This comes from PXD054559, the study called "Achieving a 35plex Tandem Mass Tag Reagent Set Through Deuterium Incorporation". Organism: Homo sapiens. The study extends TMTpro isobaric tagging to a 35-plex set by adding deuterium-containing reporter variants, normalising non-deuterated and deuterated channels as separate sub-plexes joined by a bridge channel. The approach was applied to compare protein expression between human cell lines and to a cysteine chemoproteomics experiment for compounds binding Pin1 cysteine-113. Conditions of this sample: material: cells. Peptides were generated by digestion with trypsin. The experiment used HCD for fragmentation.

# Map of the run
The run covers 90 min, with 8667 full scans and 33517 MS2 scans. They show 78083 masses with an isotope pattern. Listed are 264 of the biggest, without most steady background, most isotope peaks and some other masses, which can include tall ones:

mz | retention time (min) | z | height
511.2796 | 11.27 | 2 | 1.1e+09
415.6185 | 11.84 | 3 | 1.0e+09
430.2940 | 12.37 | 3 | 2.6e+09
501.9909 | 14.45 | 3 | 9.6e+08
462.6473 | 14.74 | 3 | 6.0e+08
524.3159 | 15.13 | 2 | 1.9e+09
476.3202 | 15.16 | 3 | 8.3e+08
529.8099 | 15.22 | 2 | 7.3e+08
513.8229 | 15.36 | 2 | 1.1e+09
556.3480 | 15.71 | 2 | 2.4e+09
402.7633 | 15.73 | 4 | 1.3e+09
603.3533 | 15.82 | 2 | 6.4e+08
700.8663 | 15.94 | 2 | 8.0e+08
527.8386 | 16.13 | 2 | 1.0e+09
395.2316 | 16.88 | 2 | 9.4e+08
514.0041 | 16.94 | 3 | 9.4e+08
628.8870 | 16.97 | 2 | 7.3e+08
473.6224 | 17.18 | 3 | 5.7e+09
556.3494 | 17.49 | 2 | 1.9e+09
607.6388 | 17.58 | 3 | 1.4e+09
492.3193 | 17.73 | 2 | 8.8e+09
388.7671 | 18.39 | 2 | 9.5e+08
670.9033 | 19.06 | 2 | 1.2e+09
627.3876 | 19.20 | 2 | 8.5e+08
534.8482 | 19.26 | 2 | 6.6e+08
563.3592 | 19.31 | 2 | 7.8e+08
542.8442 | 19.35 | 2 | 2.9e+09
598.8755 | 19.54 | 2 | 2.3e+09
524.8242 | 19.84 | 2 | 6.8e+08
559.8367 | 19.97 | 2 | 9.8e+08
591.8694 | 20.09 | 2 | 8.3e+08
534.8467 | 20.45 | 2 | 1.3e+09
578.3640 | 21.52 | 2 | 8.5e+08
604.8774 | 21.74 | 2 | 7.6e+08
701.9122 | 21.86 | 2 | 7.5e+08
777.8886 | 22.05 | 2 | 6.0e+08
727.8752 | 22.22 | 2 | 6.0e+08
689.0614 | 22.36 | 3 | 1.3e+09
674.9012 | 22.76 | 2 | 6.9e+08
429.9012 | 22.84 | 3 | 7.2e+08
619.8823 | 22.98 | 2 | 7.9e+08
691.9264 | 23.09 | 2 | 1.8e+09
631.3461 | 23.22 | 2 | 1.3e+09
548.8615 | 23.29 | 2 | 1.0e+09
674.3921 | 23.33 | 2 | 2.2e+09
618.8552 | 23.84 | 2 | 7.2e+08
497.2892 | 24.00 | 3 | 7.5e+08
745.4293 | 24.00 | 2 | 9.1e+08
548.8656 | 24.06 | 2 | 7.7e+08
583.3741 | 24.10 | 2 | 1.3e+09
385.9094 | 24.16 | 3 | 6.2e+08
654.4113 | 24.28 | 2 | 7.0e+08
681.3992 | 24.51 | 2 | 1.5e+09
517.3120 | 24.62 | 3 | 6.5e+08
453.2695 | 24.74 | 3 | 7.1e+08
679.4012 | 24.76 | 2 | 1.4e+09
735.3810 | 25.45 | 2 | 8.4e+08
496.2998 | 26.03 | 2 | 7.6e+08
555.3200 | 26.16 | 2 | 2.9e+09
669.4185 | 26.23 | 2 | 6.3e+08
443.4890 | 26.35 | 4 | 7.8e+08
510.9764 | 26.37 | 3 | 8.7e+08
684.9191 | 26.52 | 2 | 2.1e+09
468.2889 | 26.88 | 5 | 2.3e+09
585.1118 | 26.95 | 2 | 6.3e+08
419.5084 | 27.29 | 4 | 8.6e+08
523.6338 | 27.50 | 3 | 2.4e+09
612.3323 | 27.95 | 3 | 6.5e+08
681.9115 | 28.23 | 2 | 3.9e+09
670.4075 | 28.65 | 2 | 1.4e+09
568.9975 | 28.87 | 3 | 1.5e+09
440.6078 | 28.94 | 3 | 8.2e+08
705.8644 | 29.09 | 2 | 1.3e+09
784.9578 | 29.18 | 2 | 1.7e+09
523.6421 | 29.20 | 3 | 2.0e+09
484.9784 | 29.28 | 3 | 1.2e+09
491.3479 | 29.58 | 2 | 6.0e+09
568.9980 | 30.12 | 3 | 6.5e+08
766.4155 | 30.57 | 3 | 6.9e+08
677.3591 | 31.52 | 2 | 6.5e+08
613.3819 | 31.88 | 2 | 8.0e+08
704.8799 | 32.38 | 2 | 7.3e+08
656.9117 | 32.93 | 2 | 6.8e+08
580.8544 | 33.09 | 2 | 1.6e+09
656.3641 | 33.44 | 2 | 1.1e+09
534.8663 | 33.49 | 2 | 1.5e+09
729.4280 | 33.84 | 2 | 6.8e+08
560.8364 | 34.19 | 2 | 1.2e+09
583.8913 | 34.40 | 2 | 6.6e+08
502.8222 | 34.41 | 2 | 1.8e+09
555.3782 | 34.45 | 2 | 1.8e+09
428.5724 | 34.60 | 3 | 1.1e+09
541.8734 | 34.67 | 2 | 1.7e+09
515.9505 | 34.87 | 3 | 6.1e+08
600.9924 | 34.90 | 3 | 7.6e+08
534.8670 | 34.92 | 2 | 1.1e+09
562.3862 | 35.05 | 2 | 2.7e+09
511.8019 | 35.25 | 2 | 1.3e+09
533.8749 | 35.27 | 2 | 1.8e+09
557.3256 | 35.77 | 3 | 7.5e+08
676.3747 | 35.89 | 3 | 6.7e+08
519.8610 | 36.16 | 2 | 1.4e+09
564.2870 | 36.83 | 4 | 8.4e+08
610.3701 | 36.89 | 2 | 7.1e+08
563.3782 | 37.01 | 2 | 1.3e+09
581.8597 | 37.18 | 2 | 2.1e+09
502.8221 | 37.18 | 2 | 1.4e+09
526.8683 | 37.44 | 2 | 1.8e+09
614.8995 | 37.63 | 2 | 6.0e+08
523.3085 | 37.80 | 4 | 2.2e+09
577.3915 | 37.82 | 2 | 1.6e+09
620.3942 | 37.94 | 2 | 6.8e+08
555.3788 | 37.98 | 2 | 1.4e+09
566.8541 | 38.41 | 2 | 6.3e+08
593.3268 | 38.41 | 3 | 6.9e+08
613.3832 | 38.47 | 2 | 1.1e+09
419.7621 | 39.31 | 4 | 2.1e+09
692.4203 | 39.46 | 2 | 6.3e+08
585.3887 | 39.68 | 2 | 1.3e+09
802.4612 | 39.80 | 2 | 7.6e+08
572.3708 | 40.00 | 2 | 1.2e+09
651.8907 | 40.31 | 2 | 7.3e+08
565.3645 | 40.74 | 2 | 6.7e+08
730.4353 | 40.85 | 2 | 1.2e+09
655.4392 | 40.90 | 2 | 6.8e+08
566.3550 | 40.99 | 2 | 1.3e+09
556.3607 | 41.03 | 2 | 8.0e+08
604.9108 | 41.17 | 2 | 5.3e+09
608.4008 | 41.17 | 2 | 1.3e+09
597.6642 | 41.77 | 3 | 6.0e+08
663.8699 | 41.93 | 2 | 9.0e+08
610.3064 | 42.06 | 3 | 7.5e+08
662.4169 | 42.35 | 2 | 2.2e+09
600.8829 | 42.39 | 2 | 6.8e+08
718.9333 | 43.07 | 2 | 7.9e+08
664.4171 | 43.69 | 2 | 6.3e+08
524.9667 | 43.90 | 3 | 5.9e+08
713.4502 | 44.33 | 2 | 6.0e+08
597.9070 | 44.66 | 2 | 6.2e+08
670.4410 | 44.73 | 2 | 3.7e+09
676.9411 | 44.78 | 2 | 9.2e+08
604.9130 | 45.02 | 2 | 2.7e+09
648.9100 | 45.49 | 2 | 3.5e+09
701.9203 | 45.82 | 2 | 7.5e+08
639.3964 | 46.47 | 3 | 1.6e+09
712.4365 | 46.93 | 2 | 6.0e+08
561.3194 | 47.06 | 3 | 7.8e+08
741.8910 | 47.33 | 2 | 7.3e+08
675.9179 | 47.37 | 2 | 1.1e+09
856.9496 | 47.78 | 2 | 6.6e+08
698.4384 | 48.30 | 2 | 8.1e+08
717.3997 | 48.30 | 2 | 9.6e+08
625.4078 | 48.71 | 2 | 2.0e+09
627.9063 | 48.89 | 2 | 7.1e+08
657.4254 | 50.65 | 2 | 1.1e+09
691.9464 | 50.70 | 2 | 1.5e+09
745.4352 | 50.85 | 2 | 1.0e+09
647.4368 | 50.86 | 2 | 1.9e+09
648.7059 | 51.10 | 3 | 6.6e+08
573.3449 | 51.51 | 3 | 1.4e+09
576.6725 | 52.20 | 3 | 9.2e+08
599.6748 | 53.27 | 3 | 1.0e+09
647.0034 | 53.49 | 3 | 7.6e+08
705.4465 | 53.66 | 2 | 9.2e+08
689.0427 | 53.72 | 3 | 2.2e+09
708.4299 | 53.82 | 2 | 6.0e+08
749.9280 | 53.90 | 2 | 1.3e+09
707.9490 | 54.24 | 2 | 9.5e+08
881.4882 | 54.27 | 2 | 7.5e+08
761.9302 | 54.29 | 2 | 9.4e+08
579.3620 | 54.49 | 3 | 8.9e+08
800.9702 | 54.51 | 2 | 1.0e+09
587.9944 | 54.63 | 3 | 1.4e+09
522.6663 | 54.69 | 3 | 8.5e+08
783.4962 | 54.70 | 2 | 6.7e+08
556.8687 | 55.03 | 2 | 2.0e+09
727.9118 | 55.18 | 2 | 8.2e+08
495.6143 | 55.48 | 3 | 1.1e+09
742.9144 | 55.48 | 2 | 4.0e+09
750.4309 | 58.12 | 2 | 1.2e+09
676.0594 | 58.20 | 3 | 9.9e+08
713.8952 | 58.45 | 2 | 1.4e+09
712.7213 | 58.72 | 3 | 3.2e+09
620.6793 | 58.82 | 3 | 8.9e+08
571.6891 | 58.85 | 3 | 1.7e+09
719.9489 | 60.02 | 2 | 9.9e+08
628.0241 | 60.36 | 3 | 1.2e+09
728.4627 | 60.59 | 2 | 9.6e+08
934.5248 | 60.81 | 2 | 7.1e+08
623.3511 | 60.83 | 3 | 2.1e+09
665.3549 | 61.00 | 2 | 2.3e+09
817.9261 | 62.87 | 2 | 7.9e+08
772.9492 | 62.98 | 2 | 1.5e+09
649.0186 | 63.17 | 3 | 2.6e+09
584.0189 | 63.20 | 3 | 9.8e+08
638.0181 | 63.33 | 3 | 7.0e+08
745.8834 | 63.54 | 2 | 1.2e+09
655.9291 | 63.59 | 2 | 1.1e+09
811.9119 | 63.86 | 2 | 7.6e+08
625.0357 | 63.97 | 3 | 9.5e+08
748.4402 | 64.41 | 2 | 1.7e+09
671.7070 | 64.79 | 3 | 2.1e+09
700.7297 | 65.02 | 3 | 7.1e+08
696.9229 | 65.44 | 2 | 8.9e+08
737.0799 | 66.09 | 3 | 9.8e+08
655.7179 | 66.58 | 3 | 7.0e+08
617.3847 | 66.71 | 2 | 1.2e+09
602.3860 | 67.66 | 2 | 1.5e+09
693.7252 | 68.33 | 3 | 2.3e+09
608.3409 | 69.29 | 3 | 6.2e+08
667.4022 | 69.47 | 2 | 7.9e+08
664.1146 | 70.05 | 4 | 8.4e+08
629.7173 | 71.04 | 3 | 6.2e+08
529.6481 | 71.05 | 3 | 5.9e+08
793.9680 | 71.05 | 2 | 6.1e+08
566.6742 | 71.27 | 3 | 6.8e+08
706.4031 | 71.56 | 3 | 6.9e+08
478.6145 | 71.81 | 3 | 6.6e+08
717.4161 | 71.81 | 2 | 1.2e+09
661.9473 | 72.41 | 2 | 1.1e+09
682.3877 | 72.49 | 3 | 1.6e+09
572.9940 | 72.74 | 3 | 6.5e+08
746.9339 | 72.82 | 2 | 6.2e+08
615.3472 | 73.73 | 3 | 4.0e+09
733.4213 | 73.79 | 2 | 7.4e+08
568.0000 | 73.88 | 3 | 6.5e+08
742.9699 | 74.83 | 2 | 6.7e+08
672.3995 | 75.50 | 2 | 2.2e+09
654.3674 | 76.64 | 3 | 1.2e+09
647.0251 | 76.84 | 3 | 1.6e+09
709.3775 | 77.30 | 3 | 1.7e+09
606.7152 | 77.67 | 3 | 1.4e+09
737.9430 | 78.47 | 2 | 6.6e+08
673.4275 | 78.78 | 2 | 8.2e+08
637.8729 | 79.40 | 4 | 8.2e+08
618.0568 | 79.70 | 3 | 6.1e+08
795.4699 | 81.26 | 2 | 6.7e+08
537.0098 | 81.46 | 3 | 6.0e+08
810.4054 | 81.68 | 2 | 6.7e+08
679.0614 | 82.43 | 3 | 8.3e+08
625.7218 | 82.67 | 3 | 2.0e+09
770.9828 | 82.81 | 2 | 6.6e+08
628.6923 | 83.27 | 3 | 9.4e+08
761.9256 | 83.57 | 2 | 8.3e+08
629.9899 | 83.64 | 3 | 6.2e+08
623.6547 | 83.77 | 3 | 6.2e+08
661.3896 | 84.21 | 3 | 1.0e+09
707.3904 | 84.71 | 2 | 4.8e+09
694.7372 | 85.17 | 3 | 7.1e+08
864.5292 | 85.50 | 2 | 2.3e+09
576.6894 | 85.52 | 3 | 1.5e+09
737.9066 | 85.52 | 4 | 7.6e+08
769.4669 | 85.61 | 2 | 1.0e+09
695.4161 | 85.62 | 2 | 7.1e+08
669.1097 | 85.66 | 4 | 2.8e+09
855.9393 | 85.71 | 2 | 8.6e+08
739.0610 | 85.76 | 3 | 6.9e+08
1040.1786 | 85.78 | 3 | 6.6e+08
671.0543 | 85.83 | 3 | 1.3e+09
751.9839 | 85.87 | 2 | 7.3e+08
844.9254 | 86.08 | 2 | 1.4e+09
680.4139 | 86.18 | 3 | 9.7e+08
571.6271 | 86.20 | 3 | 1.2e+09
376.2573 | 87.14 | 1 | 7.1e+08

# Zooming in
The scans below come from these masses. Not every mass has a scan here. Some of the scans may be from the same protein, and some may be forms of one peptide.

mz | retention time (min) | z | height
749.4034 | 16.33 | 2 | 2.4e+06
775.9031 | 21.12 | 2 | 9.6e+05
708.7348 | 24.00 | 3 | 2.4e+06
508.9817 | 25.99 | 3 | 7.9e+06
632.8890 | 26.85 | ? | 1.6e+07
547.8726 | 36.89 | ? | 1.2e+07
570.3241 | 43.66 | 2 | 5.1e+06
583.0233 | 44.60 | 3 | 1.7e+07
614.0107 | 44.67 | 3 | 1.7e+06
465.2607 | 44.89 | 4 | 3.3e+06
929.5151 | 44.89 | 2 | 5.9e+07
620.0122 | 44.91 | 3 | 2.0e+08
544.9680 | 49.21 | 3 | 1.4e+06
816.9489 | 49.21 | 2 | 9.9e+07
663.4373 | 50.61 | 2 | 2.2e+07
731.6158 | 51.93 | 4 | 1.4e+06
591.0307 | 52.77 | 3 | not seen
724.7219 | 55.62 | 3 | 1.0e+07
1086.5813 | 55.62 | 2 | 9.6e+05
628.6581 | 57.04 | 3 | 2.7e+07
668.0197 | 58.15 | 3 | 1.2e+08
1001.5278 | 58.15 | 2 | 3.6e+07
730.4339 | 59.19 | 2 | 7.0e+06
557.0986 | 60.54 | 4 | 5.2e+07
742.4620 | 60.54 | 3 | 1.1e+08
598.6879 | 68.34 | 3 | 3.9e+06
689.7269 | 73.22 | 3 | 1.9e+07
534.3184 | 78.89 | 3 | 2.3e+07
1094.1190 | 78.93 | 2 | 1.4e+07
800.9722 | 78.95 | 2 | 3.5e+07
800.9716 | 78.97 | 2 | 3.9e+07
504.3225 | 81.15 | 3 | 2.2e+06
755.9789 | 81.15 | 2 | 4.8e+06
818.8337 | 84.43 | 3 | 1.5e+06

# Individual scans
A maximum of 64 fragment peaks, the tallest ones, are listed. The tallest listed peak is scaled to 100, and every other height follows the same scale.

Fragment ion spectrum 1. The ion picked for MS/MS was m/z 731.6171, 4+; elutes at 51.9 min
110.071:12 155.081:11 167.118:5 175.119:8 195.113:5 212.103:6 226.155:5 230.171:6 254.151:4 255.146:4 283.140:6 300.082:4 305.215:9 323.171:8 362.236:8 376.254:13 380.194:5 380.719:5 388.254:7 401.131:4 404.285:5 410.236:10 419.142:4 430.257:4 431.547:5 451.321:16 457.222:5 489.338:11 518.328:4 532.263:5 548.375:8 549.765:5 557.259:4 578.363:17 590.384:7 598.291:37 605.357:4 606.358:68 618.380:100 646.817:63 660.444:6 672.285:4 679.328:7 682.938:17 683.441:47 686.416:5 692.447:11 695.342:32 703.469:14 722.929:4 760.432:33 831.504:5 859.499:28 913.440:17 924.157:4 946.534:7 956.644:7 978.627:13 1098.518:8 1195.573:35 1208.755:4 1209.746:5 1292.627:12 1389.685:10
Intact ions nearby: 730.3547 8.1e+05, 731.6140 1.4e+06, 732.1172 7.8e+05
Proposed peptide: (tmtpro)-GPFPGVSTDDSAVPPPGGAPHFGHYR
Posterior probability: 99%
Fragment matches:
y1	175.119
y4	532.263
y5	679.328
y7	913.440
y7++	457.222
y10	1098.518
y10++	549.765
y11	1195.573
y11++	598.291
y12	1292.627
y12++	646.817
y12+++	431.547
y13	1389.685
y13++	695.342
b1	362.236
b3	606.358
b5	760.432
b6	859.499
b7	946.534
a3	578.363
a6	831.504
int. PG	155.081
int. PP-CO	167.118
int. PP	195.113
int. PGG	212.103
int. PGV	254.151
int. PGGA	283.140
int. PPGGA	380.194
int. STDD	419.142
int. PGVSTD	557.259
Imm-H	110.071
cleaved tag	305.215

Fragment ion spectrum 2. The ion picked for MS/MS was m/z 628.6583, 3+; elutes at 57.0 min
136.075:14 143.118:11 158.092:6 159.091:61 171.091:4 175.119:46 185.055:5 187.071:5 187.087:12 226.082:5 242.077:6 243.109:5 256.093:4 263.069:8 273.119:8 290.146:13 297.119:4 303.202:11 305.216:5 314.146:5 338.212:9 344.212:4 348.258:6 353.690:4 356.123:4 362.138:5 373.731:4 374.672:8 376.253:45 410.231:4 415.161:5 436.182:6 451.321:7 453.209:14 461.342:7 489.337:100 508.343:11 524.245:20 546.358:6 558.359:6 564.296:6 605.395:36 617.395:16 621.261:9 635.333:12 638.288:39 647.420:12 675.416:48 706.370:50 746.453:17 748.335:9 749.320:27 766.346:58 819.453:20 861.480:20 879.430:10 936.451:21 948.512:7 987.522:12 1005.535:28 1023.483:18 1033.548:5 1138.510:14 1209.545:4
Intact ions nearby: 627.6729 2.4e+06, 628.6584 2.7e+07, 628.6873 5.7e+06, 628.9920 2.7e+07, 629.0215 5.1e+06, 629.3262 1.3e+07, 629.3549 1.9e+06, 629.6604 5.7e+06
Proposed peptide: (tmtpro)-ALWADSGIQNAYDR
Posterior probability: 99%
Fragment matches:
y1	175.119
y2	290.146
y3	453.209
y4	524.245
y5	638.288
y6	766.346
y7	879.430
y8	936.451
y9	1023.483
y10	1138.510
y11	1209.545
b1	376.253
b2	489.337
b3	675.416
b4	746.453
b5	861.480
b6	948.512
b7	1005.535
y1-NH3	158.092
y2-NH3	273.119
y3-NH3	436.182
y5-NH3	621.261
y6-H2O	748.335
y6-NH3	749.320
y6-H2O++	374.672
b7-H2O	987.522
a1	348.258
a2	461.342
a3	647.420
int. AD	187.071
int. QN	243.109
int. QNA	314.146
Imm-Y	136.075
Imm-W	159.091
cleaved tag	305.216

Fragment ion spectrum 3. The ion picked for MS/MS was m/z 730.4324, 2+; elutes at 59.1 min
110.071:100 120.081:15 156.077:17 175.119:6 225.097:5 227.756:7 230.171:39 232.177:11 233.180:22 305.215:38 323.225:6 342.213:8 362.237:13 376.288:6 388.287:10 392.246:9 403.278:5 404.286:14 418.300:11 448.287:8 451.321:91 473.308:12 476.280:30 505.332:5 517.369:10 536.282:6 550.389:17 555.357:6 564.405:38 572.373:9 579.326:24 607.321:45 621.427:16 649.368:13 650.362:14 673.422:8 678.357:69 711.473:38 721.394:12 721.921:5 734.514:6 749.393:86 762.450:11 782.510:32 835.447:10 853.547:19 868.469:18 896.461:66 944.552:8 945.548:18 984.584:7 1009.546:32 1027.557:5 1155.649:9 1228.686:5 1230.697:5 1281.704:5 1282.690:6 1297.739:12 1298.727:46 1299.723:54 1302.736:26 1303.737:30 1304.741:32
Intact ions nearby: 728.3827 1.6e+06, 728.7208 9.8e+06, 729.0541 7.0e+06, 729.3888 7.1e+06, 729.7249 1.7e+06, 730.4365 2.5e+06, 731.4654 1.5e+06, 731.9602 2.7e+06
Proposed peptide: (tmtpro)-GNMAAFLK(tmtpro)
Posterior probability: 99%
Fragment matches:
y1	451.321
y2	564.405
y3	711.473
y4	782.510
y5	853.547
y6	984.584
b1	362.237
b2	476.280
b3	607.321
b4	678.357
b5	749.393
b6	896.461
b7	1009.546
a2	448.287
a3	579.326
a4	650.362
a5	721.394
a6	868.469
precursor-NH3++	721.921
Imm-F	120.081
cleaved tag	305.215

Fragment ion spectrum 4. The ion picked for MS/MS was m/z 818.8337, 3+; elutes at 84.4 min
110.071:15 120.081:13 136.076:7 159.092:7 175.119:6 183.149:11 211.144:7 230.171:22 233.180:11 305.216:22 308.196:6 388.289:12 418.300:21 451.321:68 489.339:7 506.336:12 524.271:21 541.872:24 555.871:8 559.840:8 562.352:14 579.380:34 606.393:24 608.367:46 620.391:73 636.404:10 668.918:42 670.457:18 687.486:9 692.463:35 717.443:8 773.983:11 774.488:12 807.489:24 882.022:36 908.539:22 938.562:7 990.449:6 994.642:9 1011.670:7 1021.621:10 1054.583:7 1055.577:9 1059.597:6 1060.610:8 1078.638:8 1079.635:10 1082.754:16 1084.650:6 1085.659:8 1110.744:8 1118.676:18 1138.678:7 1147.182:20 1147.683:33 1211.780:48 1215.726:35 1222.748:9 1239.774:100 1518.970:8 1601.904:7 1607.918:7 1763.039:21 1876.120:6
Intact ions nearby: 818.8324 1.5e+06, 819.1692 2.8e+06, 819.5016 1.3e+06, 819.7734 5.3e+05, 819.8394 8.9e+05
Proposed peptide: (tmtpro)-ILRPLNVEPPLTDLQK(tmtpro)
Posterior probability: 99%
Fragment matches:
y1	451.321
y2	579.380
y3	692.463
y4	807.489
y5	908.539
y6	1021.621
y7	1118.676
y7++	559.840
y8	1215.726
y8++	608.367
b1	418.300
b3	687.486
b6	1011.670
b6++	506.336
b7++	555.871
b8	1239.774
b8++	620.391
b9++	668.918
b10++	717.443
b11++	773.983
b13	1763.039
b13++	882.022
b14	1876.120
b14++	938.562
y2-NH3	562.352
b3-NH3	670.457
b6-NH3	994.642
b8-NH3	1222.748
a8	1211.780
int. PL-CO	183.149
int. PL	211.144
int. PPL	308.196
int. PPLTD	524.271
cleaved tag	305.216
b11++ isotope	774.488

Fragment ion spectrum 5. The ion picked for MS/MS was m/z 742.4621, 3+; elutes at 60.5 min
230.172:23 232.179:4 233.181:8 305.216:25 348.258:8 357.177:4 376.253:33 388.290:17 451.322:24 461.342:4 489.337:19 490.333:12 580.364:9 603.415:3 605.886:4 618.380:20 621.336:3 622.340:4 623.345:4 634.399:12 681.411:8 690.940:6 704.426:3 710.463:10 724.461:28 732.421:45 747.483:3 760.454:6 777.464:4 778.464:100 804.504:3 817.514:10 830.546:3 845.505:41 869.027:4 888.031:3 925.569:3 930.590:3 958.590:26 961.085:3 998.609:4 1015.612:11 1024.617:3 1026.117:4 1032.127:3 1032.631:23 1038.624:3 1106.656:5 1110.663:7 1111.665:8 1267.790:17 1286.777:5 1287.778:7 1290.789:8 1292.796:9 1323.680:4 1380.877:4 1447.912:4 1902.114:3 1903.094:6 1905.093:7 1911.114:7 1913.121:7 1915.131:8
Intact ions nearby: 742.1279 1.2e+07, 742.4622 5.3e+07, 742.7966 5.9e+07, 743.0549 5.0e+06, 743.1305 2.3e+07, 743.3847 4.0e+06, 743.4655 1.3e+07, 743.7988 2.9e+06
Proposed peptide: (tmtpro)-AIENLIGK(tmtpro)PTEK(tmtpro)
Posterior probability: 99%
Fragment matches:
y1	451.322
y2	580.364
y3	681.411
y4	778.464
y5++	605.886
y6	1267.790
y6++	634.399
y7	1380.877
y7++	690.940
y8++	747.483
y9++	804.504
y10++	869.027
y11++	925.569
b1	376.253
b2	489.337
b3	618.380
b4	732.421
b5	845.505
b6	958.590
b7	1015.612
b8	1447.912
b8++	724.461
b11++	888.031
y4-H2O	760.454
a1	348.258
a2	461.342
a4	704.426
a5	817.514
int. IEN	357.177
int. GK(tmtpro)	490.333
int. IGK(tmtpro)	603.415
cleaved tag	305.216

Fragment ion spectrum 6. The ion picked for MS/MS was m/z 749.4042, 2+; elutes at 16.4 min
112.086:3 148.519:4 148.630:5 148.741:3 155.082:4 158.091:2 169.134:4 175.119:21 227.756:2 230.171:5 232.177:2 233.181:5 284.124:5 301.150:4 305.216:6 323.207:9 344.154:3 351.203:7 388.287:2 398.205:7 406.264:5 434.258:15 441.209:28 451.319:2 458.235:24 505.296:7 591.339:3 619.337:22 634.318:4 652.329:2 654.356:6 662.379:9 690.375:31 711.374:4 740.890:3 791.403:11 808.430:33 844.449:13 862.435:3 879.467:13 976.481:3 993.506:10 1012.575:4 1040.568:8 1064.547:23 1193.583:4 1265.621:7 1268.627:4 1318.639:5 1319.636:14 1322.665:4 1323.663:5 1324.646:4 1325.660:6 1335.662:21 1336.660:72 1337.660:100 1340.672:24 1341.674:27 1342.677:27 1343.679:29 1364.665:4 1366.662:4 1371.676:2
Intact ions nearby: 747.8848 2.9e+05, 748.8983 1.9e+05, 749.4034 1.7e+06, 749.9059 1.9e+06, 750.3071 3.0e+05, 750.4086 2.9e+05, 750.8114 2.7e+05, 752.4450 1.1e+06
Proposed peptide: (tmtpro)-EANAPGPVPGER
Posterior probability: 99%
Fragment matches:
y1	175.119
y4	458.235
y6	654.356
y7	711.374
y8	808.430
y9	879.467
y10	993.506
y11	1064.547
b1	434.258
b2	505.296
b3	619.337
b4	690.375
b6	844.449
b8	1040.568
y1-NH3	158.091
y3-NH3	344.154
y4-NH3	441.209
y8-NH3	791.403
y9-NH3	862.435
y10-NH3	976.481
a1	406.264
a3	591.339
a4	662.379
a8	1012.575
precursor-NH3++	740.890
int. PGE	284.124
int. PGPV	351.203
Imm-R-NH3	112.086
cleaved tag	305.216

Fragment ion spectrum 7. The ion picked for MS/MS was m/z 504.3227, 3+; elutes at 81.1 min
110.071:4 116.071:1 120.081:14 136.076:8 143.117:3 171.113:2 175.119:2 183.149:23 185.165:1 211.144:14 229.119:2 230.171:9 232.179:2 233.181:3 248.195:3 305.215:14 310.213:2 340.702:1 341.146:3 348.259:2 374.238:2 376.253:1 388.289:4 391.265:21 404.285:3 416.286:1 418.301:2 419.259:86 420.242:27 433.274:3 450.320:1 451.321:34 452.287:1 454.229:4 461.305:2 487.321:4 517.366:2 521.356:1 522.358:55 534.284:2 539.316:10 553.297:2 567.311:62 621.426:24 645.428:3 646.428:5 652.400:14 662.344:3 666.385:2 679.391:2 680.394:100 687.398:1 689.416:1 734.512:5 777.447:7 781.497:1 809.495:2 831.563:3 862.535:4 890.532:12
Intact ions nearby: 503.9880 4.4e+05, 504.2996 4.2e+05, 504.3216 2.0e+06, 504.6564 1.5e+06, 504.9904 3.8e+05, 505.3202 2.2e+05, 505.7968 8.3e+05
Proposed peptide: (tmtpro)-DFLPLVAK(tmtpro)
Posterior probability: 99%
Fragment matches:
y1	451.321
y2	522.358
y3	621.426
y4	734.512
y5	831.563
y5++	416.286
b1	420.242
b2	567.311
b3	680.394
b4	777.447
b5	890.532
a2	539.316
a3	652.400
a5	862.535
int. VA-CO	143.117
int. VA	171.113
int. LP-CO	183.149
int. LP	211.144
int. PLV	310.213
Imm-F	120.081
cleaved tag	305.215

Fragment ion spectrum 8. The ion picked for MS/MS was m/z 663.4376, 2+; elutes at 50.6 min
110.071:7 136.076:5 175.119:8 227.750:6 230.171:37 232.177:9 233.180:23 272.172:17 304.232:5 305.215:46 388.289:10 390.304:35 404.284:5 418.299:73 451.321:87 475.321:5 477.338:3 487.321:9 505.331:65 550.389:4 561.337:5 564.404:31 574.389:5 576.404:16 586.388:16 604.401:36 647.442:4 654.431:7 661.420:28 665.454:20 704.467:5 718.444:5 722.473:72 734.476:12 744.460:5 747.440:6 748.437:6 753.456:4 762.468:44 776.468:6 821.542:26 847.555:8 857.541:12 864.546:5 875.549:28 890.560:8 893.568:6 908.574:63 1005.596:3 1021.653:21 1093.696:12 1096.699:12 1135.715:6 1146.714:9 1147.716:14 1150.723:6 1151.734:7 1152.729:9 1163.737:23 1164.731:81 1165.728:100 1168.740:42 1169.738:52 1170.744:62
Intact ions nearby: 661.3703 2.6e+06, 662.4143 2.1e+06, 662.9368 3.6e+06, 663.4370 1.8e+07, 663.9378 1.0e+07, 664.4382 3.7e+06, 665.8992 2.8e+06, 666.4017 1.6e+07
Proposed peptide: (tmtpro)-LSVGTLK(tmtpro)
Posterior probability: 90%
Fragment matches:
y1	451.321
y2	564.404
y3	665.454
y4	722.473
y5	821.542
y6	908.574
b1	418.299
b2	505.331
b3	604.401
b4	661.420
b5	762.468
b6	875.549
y3-H2O	647.442
y4-H2O	704.467
y6-H2O	890.560
b2-H2O	487.321
b3-H2O	586.388
b5-H2O	744.460
b6-H2O	857.541
a1	390.304
a2	477.338
a3	576.404
a5	734.476
a6	847.555
precursor-H2O++	654.431
cleaved tag	305.215

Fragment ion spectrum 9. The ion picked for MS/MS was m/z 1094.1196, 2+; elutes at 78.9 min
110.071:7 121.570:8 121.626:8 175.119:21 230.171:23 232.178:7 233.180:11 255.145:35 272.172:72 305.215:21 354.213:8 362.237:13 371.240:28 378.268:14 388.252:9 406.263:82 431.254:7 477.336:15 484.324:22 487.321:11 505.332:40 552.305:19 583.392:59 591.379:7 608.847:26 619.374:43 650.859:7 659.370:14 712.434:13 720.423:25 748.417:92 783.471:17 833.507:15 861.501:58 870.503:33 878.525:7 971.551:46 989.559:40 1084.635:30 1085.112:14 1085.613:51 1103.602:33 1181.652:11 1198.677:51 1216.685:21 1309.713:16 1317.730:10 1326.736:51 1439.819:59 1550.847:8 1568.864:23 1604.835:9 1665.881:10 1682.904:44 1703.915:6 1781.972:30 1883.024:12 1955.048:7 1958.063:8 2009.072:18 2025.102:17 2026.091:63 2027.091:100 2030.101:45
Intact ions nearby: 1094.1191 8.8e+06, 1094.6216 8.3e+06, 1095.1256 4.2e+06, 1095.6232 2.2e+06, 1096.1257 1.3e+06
Proposed peptide: (tmtpro)-TVNELQNLTSAEVIVPR
Posterior probability: 99%
Fragment matches:
y1	175.119
y2	272.172
y3	371.240
y4	484.324
y5	583.392
y6	712.434
y7	783.471
y8	870.503
y9	971.551
y10	1084.635
y11	1198.677
y12	1326.736
y13	1439.819
y14	1568.864
y15	1682.904
y16	1781.972
b1	406.263
b2	505.332
b3	619.374
b4	748.417
b5	861.501
b6	989.559
b7	1103.602
b8	1216.685
b9	1317.730
b12	1604.835
b13	1703.915
y2-NH3	255.145
y3-NH3	354.213
y11-NH3	1181.652
y12-NH3	1309.713
y14-H2O	1550.847
y15-NH3	1665.881
b2-H2O	487.321
a1	378.268
a2	477.336
a3	591.379
a4	720.423
a5	833.507
precursor-H2O++	1085.112
precursor-NH3++	1085.613
cleaved tag	305.215

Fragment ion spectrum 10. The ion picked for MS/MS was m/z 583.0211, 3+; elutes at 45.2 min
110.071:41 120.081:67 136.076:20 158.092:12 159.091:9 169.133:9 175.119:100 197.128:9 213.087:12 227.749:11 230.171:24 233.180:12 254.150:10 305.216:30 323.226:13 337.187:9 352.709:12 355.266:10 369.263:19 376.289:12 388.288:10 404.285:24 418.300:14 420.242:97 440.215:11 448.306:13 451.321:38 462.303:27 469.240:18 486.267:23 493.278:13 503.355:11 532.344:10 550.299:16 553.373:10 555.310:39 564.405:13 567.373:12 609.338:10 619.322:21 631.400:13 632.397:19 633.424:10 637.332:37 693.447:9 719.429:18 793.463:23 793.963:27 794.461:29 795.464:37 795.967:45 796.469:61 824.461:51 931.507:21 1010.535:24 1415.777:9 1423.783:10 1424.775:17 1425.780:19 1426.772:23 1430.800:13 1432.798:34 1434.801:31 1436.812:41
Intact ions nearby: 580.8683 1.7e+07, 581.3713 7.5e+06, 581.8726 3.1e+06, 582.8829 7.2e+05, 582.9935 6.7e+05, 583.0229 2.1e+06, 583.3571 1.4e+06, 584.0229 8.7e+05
Proposed peptide: (tmtpro)-K(tmtpro)WPLQPVDR
Posterior probability: 98%
Fragment matches:
y1	175.119
y4	486.267
y7	824.461
y8	1010.535
b1++	369.263
b2++	462.303
b4++	567.373
b5++	631.400
y1-NH3	158.092
y4-NH3	469.240
int. QPVD	440.215
Imm-W	159.091
cleaved tag	305.216

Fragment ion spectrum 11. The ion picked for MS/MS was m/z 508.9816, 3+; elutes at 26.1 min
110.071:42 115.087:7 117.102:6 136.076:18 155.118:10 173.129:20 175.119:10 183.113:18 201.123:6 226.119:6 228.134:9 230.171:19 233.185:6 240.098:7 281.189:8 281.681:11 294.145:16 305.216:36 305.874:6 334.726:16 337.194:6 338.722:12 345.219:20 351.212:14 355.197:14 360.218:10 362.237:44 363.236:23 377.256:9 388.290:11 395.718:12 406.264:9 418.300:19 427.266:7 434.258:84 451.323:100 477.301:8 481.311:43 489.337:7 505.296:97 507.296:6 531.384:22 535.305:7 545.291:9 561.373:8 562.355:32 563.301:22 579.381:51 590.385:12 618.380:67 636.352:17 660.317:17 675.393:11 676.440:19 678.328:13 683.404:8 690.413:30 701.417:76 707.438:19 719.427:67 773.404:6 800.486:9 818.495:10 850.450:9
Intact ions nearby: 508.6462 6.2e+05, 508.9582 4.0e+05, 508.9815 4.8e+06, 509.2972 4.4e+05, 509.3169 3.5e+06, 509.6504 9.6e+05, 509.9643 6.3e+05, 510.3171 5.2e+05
Proposed peptide: (tmtpro)-EAITVQQK(tmtpro)
Posterior probability: 99%
Fragment matches:
y1	451.323
y2	579.381
y3	707.438
b1	434.258
b2	505.296
b3	618.380
b4	719.427
b5	818.495
y2-H2O	561.373
y2-NH3	562.355
y2-NH3++	281.681
y3-NH3	690.413
b4-H2O	701.417
b5-H2O	800.486
a1	406.264
a2	477.301
a3	590.385
int. TV-CO	173.129
int. TV-H2O	183.113
int. TV	201.123
int. VQ	228.134
cleaved tag	305.216

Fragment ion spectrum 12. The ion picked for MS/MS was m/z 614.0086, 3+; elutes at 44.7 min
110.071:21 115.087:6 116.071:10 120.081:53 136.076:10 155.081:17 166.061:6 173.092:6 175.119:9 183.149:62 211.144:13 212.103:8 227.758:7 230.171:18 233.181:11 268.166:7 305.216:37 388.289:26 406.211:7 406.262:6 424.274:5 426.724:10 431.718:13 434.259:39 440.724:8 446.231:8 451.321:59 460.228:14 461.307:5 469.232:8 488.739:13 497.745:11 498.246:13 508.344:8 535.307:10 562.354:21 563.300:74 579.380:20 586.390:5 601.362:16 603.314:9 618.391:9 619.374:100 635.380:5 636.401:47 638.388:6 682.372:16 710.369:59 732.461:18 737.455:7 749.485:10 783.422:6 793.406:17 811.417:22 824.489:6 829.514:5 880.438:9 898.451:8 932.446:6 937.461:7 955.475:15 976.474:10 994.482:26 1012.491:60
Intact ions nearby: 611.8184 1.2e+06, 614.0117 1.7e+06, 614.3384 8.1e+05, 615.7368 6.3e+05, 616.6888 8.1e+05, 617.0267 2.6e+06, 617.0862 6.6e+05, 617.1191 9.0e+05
Proposed peptide: unidentified

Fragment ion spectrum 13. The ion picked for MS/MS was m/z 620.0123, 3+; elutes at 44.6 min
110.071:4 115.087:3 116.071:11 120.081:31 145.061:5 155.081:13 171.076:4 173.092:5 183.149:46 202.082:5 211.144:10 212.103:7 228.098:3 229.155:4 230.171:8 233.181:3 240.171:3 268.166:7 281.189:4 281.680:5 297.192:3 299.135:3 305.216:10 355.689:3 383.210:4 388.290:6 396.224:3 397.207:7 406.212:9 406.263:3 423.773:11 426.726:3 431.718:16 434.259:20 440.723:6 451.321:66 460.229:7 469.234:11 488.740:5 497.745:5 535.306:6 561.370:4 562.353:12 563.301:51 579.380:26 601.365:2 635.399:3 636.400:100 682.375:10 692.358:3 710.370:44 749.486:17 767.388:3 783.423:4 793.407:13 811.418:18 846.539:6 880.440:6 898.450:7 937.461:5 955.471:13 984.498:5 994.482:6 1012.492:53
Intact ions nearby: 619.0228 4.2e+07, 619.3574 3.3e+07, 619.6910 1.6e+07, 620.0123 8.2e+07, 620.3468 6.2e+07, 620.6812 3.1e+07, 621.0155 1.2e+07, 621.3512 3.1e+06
Proposed peptide: (tmtpro)-EEFTSGGPLGQK(tmtpro)
Posterior probability: 99%
Fragment matches:
y1	451.321
y2	579.380
y3	636.400
y4	749.486
y5	846.539
y5++	423.773
b1	434.259
b2	563.301
b3	710.370
b4	811.418
b5	898.450
b6	955.471
b7	1012.492
y2-H2O	561.370
y2-NH3	562.353
y2-NH3++	281.680
b3-H2O	692.358
b4-H2O	793.407
b5-H2O	880.440
b6-H2O	937.461
b7-H2O	994.482
a1	406.263
a2	535.306
a3	682.375
a4	783.423
a7	984.498
int. SG	145.061
int. GP	155.081
int. PL-CO	183.149
int. SGG	202.082
int. PL	211.144
int. GGP	212.103
int. GPL	268.166
int. SGGP	299.135
int. PLGQ	396.224
Imm-F	120.081
cleaved tag	305.216

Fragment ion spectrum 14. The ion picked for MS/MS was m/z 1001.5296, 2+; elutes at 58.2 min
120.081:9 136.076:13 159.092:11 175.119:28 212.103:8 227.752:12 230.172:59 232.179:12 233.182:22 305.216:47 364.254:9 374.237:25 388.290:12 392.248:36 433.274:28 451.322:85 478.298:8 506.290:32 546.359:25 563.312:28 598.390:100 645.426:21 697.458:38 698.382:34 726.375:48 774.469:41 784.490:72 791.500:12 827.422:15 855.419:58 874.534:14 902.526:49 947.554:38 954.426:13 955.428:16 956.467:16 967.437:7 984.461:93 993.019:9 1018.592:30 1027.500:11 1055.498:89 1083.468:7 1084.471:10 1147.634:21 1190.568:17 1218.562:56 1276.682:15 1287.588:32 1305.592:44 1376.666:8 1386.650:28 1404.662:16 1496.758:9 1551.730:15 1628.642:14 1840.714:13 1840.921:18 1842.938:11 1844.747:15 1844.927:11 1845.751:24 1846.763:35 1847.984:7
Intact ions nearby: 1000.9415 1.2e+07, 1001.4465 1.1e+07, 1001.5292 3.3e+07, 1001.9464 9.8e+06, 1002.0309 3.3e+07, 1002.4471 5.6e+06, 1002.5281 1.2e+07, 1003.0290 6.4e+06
Proposed peptide: (tmtpro)-SNGYEEAYSVFK(tmtpro)
Posterior probability: 99%
Fragment matches:
y1	451.322
y2	598.390
y3	697.458
y4	784.490
y5	947.554
y6	1018.592
y7	1147.634
y8	1276.682
y10	1496.758
b1	392.248
b2	506.290
b3	563.312
b4	726.375
b5	855.419
b6	984.461
b7	1055.498
b8	1218.562
b9	1305.592
b10	1404.662
b11	1551.730
b6-NH3	967.437
b9-H2O	1287.588
b10-H2O	1386.650
a1	364.254
a2	478.298
a4	698.382
a5	827.422
a6	956.467
a7	1027.500
a8	1190.568
a10	1376.666
precursor-NH3++	993.019
Imm-F	120.081
Imm-Y	136.076
cleaved tag	305.216

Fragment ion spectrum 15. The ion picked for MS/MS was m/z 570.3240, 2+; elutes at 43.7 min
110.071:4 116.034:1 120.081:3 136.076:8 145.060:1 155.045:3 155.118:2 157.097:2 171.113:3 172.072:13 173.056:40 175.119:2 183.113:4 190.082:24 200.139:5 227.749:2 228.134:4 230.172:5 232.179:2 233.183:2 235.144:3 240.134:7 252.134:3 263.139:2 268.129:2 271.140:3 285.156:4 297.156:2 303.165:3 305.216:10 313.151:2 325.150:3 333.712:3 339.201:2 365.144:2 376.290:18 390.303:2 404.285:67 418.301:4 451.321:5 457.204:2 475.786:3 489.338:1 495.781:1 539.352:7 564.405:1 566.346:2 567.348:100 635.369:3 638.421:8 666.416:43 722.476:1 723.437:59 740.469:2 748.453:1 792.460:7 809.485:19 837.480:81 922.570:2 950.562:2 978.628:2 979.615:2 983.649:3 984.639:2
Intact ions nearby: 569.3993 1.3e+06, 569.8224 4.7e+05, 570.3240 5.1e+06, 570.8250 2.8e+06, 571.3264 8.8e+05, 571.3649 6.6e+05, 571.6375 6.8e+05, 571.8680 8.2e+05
Proposed peptide: (tmtpro)-VYVGNLGN
Posterior probability: 99%
Fragment matches:
y2	190.082
y3	303.165
b1	404.285
b2	567.348
b3	666.416
b4	723.437
b5	837.480
b6	950.562
y1-NH3	116.034
y2-H2O	172.072
y2-NH3	173.056
y3-H2O	285.156
y5-NH3	457.204
a1	376.290
a2	539.352
a3	638.421
a5	809.485
a6	922.570
int. VG	157.097
int. LG	171.113
int. NL-CO	200.139
int. NL	228.134
int. YV-CO	235.144
int. YV	263.139
int. VGN	271.140
Imm-Y	136.076
cleaved tag	305.216

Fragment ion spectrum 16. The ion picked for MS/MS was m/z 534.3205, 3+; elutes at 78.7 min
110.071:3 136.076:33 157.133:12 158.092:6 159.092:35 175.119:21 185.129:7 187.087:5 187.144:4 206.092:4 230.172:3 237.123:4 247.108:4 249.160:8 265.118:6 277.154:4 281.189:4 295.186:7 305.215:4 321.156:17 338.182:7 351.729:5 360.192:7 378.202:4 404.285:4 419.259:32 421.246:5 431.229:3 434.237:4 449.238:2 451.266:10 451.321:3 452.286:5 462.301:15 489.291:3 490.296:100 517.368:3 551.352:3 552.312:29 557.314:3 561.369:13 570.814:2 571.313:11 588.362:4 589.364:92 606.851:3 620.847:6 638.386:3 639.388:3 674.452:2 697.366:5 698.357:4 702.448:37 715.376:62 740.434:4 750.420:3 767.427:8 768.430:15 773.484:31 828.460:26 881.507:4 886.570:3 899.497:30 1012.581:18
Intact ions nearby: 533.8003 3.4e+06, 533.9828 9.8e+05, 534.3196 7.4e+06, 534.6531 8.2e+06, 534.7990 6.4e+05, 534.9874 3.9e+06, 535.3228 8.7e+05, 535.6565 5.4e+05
Proposed peptide: (tmtpro)-NAVLAIYTIYR
Posterior probability: 99%
Fragment matches:
y1	175.119
y2	338.182
y3	451.266
y4	552.312
y5	715.376
y6	828.460
y7	899.497
y8	1012.581
b1	419.259
b2	490.296
b3	589.364
b4	702.448
b5	773.484
b6	886.570
y1-NH3	158.092
y2-NH3	321.156
y3-NH3	434.237
y5-H2O	697.366
y5-NH3	698.357
a2	462.301
a3	561.369
a4	674.452
int. LA-CO	157.133
int. LA	185.129
int. YT-CO	237.123
int. YT-H2O	247.108
int. IY-CO	249.160
int. YT	265.118
int. IY	277.154
int. IYT-H2O	360.192
int. IYT	378.202
int. AIYT	449.238
Imm-Y	136.076
cleaved tag	305.215

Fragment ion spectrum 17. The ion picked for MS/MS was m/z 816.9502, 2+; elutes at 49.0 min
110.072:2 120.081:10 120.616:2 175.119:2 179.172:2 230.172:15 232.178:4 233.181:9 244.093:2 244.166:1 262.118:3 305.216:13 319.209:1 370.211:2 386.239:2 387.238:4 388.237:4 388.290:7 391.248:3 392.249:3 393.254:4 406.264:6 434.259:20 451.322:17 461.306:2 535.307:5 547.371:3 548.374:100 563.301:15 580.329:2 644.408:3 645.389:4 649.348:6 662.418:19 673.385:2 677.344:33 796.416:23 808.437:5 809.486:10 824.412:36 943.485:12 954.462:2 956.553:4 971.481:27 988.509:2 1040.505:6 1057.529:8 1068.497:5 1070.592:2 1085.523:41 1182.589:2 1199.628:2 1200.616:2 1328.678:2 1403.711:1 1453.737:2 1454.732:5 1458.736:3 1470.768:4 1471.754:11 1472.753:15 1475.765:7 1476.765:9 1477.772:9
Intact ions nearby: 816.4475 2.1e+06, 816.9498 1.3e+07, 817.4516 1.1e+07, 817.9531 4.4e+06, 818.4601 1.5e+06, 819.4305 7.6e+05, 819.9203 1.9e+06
Proposed peptide: (tmtpro)-EENFFNPK(tmtpro)
Posterior probability: 99%
Fragment matches:
y1	451.322
y2	548.374
y3	662.418
y4	809.486
y5	956.553
y6	1070.592
b1	434.259
b2	563.301
b3	677.344
b4	824.412
b5	971.481
b6	1085.523
b7	1182.589
y3-H2O	644.408
y3-NH3	645.389
b5-NH3	954.462
b6-NH3	1068.497
a1	406.264
a2	535.307
a3	649.348
a4	796.416
a5	943.485
a6	1057.529
precursor-NH3++	808.437
int. EN	244.093
int. NF	262.118
Imm-F	120.081
cleaved tag	305.216

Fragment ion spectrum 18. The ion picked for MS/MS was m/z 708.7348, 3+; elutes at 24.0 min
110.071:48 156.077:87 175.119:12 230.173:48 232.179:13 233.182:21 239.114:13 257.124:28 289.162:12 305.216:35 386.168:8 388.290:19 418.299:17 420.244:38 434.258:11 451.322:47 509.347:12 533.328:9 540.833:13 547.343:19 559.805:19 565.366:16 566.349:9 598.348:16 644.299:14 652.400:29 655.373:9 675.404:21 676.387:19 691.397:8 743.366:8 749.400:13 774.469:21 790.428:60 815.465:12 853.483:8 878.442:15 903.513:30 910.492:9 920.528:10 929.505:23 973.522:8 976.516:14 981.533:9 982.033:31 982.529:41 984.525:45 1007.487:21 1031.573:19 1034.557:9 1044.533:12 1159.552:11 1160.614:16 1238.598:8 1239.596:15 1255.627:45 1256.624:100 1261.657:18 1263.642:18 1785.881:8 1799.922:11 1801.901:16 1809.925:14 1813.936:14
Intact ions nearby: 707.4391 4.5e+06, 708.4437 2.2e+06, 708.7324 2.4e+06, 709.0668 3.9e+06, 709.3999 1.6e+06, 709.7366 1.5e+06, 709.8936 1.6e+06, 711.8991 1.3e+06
Proposed peptide: (tmtpro)-DIK(tmtpro)DDNYSNK(tmtpro)
Posterior probability: 90%
Fragment matches:
y1	451.322
y2	565.366
y3	652.400
y4	815.465
y5	929.505
y6	1044.533
y7	1159.552
b1	420.244
b2	533.328
b4++	540.833
b5++	598.348
b6++	655.373
cleaved tag	305.216

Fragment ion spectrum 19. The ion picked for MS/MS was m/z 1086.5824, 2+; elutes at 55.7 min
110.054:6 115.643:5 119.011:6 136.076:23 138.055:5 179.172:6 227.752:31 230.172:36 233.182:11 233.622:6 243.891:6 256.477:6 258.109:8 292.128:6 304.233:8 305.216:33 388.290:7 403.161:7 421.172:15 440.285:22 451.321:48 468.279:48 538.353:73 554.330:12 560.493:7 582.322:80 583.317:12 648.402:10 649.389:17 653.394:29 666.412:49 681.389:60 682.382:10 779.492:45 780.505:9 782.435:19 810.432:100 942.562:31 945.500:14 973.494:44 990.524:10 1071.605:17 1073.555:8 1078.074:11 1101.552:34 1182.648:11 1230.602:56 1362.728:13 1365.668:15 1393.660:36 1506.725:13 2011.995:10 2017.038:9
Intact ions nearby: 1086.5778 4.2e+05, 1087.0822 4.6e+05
Proposed peptide: (tmtpro)-YNVEYQEYLQSK(tmtpro)
Posterior probability: 99%
Fragment matches:
y1	451.321
y2	538.353
y3	666.412
y4	779.492
y5	942.562
y6	1071.605
y8	1362.728
b1	468.279
b2	582.322
b3	681.389
b4	810.432
b5	973.494
b6	1101.552
b7	1230.602
b8	1393.660
b9	1506.725
y3-H2O	648.402
y3-NH3	649.389
y7-NH3	1182.648
a1	440.285
a2	554.330
a3	653.394
a4	782.435
a5	945.500
a6	1073.555
a8	1365.668
precursor-NH3++	1078.074
int. QE	258.109
int. YQ	292.128
int. EYQ-H2O	403.161
int. EYQ	421.172
Imm-Y	136.076
cleaved tag	305.216

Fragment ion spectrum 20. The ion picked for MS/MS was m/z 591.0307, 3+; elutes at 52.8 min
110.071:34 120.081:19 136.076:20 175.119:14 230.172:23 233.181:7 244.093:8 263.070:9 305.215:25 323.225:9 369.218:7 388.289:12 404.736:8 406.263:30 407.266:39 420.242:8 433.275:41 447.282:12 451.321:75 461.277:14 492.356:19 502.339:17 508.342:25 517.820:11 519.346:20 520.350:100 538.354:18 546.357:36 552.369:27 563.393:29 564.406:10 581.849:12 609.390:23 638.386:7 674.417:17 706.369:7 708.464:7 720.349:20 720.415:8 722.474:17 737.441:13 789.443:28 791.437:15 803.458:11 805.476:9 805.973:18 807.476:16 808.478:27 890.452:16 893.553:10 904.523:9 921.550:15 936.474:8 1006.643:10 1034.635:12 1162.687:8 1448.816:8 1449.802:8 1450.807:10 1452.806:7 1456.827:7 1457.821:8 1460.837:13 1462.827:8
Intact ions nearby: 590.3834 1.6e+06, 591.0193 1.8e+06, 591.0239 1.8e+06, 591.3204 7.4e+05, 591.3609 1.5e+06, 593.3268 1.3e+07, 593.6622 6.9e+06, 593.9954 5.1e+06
Proposed peptide: (tmtpro)-RFEALLQTGK(tmtpro)
Posterior probability: 99%
Fragment matches:
y1	451.321
y2	508.342
y3	609.390
b3++	369.218
b4++	404.736
b5	921.550
b5++	461.277
b6	1034.635
b6++	517.820
b7	1162.687
b7++	581.849
y4-NH3	720.415
b4-NH3	791.437
b5-NH3	904.523
a5	893.553
a6	1006.643
Imm-F	120.081
cleaved tag	305.215

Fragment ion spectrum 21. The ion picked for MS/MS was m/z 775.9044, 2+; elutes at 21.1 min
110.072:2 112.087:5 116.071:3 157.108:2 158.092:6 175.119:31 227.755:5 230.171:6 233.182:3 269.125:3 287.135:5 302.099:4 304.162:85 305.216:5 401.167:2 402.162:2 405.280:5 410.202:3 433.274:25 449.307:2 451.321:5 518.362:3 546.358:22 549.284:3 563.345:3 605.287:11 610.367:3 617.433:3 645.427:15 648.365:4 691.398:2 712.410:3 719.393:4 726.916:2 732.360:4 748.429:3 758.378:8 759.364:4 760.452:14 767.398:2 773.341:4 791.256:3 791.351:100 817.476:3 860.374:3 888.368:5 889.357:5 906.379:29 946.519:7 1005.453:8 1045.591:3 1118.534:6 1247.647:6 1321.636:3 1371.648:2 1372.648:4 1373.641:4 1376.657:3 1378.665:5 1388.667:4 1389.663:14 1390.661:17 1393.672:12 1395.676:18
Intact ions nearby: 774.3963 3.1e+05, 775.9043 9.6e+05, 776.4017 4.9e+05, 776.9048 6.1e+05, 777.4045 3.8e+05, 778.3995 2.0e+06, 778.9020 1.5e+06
Proposed peptide: (tmtpro)-QLVN(deam)GEVSDER
Posterior probability: 99%
Fragment matches:
y1	175.119
y2	304.162
y5	605.287
y7	791.351
y8	906.379
y9	1005.453
y10	1118.534
b1	433.274
b2	546.358
b3	645.427
b4	760.452
b5	817.476
b6	946.519
b7	1045.591
b9	1247.647
y1-H2O	157.108
y1-NH3	158.092
y2-NH3	287.135
y3-NH3	402.162
y7-H2O	773.341
y8-H2O	888.368
y8-NH3	889.357
a1	405.280
a2	518.362
a3	617.433
precursor-NH3++	767.398
int. N(deam)GE	302.099
int. VN(deam)GE	401.167
Imm-R-NH3	112.087
cleaved tag	305.216

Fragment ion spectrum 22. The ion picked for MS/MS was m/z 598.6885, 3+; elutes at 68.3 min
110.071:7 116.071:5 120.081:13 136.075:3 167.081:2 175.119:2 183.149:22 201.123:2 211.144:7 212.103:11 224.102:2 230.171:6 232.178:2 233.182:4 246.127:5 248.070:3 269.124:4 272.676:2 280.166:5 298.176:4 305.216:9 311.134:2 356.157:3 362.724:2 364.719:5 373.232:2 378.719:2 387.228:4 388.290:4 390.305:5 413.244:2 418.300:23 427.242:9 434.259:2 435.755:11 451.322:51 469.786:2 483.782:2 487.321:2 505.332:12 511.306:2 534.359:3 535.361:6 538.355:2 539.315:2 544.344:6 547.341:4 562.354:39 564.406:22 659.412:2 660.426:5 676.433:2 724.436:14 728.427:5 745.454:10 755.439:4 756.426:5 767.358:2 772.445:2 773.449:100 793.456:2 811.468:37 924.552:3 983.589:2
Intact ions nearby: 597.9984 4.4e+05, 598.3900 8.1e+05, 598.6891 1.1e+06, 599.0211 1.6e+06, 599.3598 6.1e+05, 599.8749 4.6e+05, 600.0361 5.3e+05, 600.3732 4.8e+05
Proposed peptide: (tmtpro)-ISGPNPLSC(cam)LK(tmtpro)
Posterior probability: 99%
Fragment matches:
y1	451.322
y2	564.406
y3	724.436
y3++	362.724
y4	811.468
y5	924.552
y6++	511.306
b1	418.300
b2	505.332
b3	562.354
b4	659.412
b5	773.449
b7	983.589
y4-H2O	793.456
b2-H2O	487.321
b3-H2O	544.344
b5-H2O	755.439
b5-NH3	756.426
a1	390.305
a3	534.359
a5	745.454
int. PL-CO	183.149
int. LS	201.123
int. PL	211.144
int. PN	212.103
int. SC(cam)	248.070
int. GPN	269.124
int. PLS-H2O	280.166
int. PLS	298.176
int. SGPN	356.157
cleaved tag	305.216

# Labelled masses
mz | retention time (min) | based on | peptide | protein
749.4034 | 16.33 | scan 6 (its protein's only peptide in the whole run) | (tmtpro)-EANAPGPVPGER | SUMF1 (rests on one peptide)
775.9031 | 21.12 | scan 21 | (tmtpro)-QLVN(deam)GEVSDER | RSF1
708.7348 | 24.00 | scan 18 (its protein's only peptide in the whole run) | (tmtpro)-DIK(tmtpro)DDNYSNK(tmtpro) | PRORP (rests on one peptide)
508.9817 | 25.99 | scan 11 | (tmtpro)-EAITVQQK(tmtpro) | IRAK4
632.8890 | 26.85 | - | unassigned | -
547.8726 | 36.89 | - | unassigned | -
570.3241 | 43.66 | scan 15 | (tmtpro)-VYVGNLGN | SRSF3
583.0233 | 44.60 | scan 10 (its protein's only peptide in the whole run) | (tmtpro)-K(tmtpro)WPLQPVDR | RRP8 (rests on one peptide)
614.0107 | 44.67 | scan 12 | unassigned | -
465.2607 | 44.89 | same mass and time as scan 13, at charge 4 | (tmtpro)-EEFTSGGPLGQK(tmtpro) | PAFAH1B1
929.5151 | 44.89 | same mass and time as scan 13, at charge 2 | (tmtpro)-EEFTSGGPLGQK(tmtpro) | PAFAH1B1
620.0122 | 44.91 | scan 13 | (tmtpro)-EEFTSGGPLGQK(tmtpro) | PAFAH1B1
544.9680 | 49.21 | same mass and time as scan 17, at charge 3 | (tmtpro)-EENFFNPK(tmtpro) | IGF2BP2
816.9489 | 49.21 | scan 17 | (tmtpro)-EENFFNPK(tmtpro) | IGF2BP2
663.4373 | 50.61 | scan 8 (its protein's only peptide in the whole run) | (tmtpro)-LSVGTLK(tmtpro) | RPUSD4 (rests on one peptide)
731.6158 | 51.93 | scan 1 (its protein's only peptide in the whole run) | (tmtpro)-GPFPGVSTDDSAVPPPGGAPHFGHYR | ZNRF1 (rests on one peptide)
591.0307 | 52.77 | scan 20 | (tmtpro)-RFEALLQTGK(tmtpro) | IRAK4
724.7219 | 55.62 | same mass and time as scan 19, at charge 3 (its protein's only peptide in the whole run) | (tmtpro)-YNVEYQEYLQSK(tmtpro) | STAMBPL1 (rests on one peptide)
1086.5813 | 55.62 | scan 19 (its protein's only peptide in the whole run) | (tmtpro)-YNVEYQEYLQSK(tmtpro) | STAMBPL1 (rests on one peptide)
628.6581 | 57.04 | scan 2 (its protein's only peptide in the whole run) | (tmtpro)-ALWADSGIQNAYDR | GNA13 (rests on one peptide)
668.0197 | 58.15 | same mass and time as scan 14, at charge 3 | (tmtpro)-SNGYEEAYSVFK(tmtpro) | PAFAH1B1
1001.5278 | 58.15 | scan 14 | (tmtpro)-SNGYEEAYSVFK(tmtpro) | PAFAH1B1
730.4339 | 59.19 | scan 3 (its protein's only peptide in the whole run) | (tmtpro)-GNMAAFLK(tmtpro) | INTS8 (rests on one peptide)
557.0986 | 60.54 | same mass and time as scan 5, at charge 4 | (tmtpro)-AIENLIGK(tmtpro)PTEK(tmtpro) | RSF1
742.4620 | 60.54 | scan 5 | (tmtpro)-AIENLIGK(tmtpro)PTEK(tmtpro) | RSF1
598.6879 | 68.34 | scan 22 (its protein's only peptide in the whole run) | (tmtpro)-ISGPNPLSC(cam)LK(tmtpro) | UTP23 (rests on one peptide)
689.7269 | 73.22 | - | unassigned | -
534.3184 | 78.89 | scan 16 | (tmtpro)-NAVLAIYTIYR | COPB1
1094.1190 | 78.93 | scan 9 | (tmtpro)-TVNELQNLTSAEVIVPR | IGF2BP2
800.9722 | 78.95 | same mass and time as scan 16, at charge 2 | (tmtpro)-NAVLAIYTIYR | COPB1
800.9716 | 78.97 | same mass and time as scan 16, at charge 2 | (tmtpro)-NAVLAIYTIYR | COPB1
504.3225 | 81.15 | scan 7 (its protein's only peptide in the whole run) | (tmtpro)-DFLPLVAK(tmtpro) | DPYD (rests on one peptide)
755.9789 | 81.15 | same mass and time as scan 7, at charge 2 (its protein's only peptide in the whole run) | (tmtpro)-DFLPLVAK(tmtpro) | DPYD (rests on one peptide)
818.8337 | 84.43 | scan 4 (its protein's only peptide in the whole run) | (tmtpro)-ILRPLNVEPPLTDLQK(tmtpro) | CDC5L (rests on one peptide)

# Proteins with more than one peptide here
- Scans 5 and 21: 2 peptides of Remodeling and spacing factor 1 (RSF1, Q96T23). These scans cover residues 440-450 and 1379-1390 of its 1441 residues.
- Scans 9 and 17: 2 peptides of Insulin-like growth factor 2 mRNA-binding protein 2 (IGF2BP2, Q9Y6M1). These scans cover residues 498-505 and 531-547 of its 599 residues.
- Scans 11 and 20: 2 peptides of Interleukin-1 receptor-associated kinase 4 (IRAK4, Q9NWZ3). These scans cover residues 55-64 and 116-123 of its 460 residues.
- Scans 13 and 14: 2 peptides of Platelet-activating factor acetylhydrolase IB subunit beta (PAFAH1B1, P43034). These scans cover residues 21-32 and 77-88 of its 410 residues.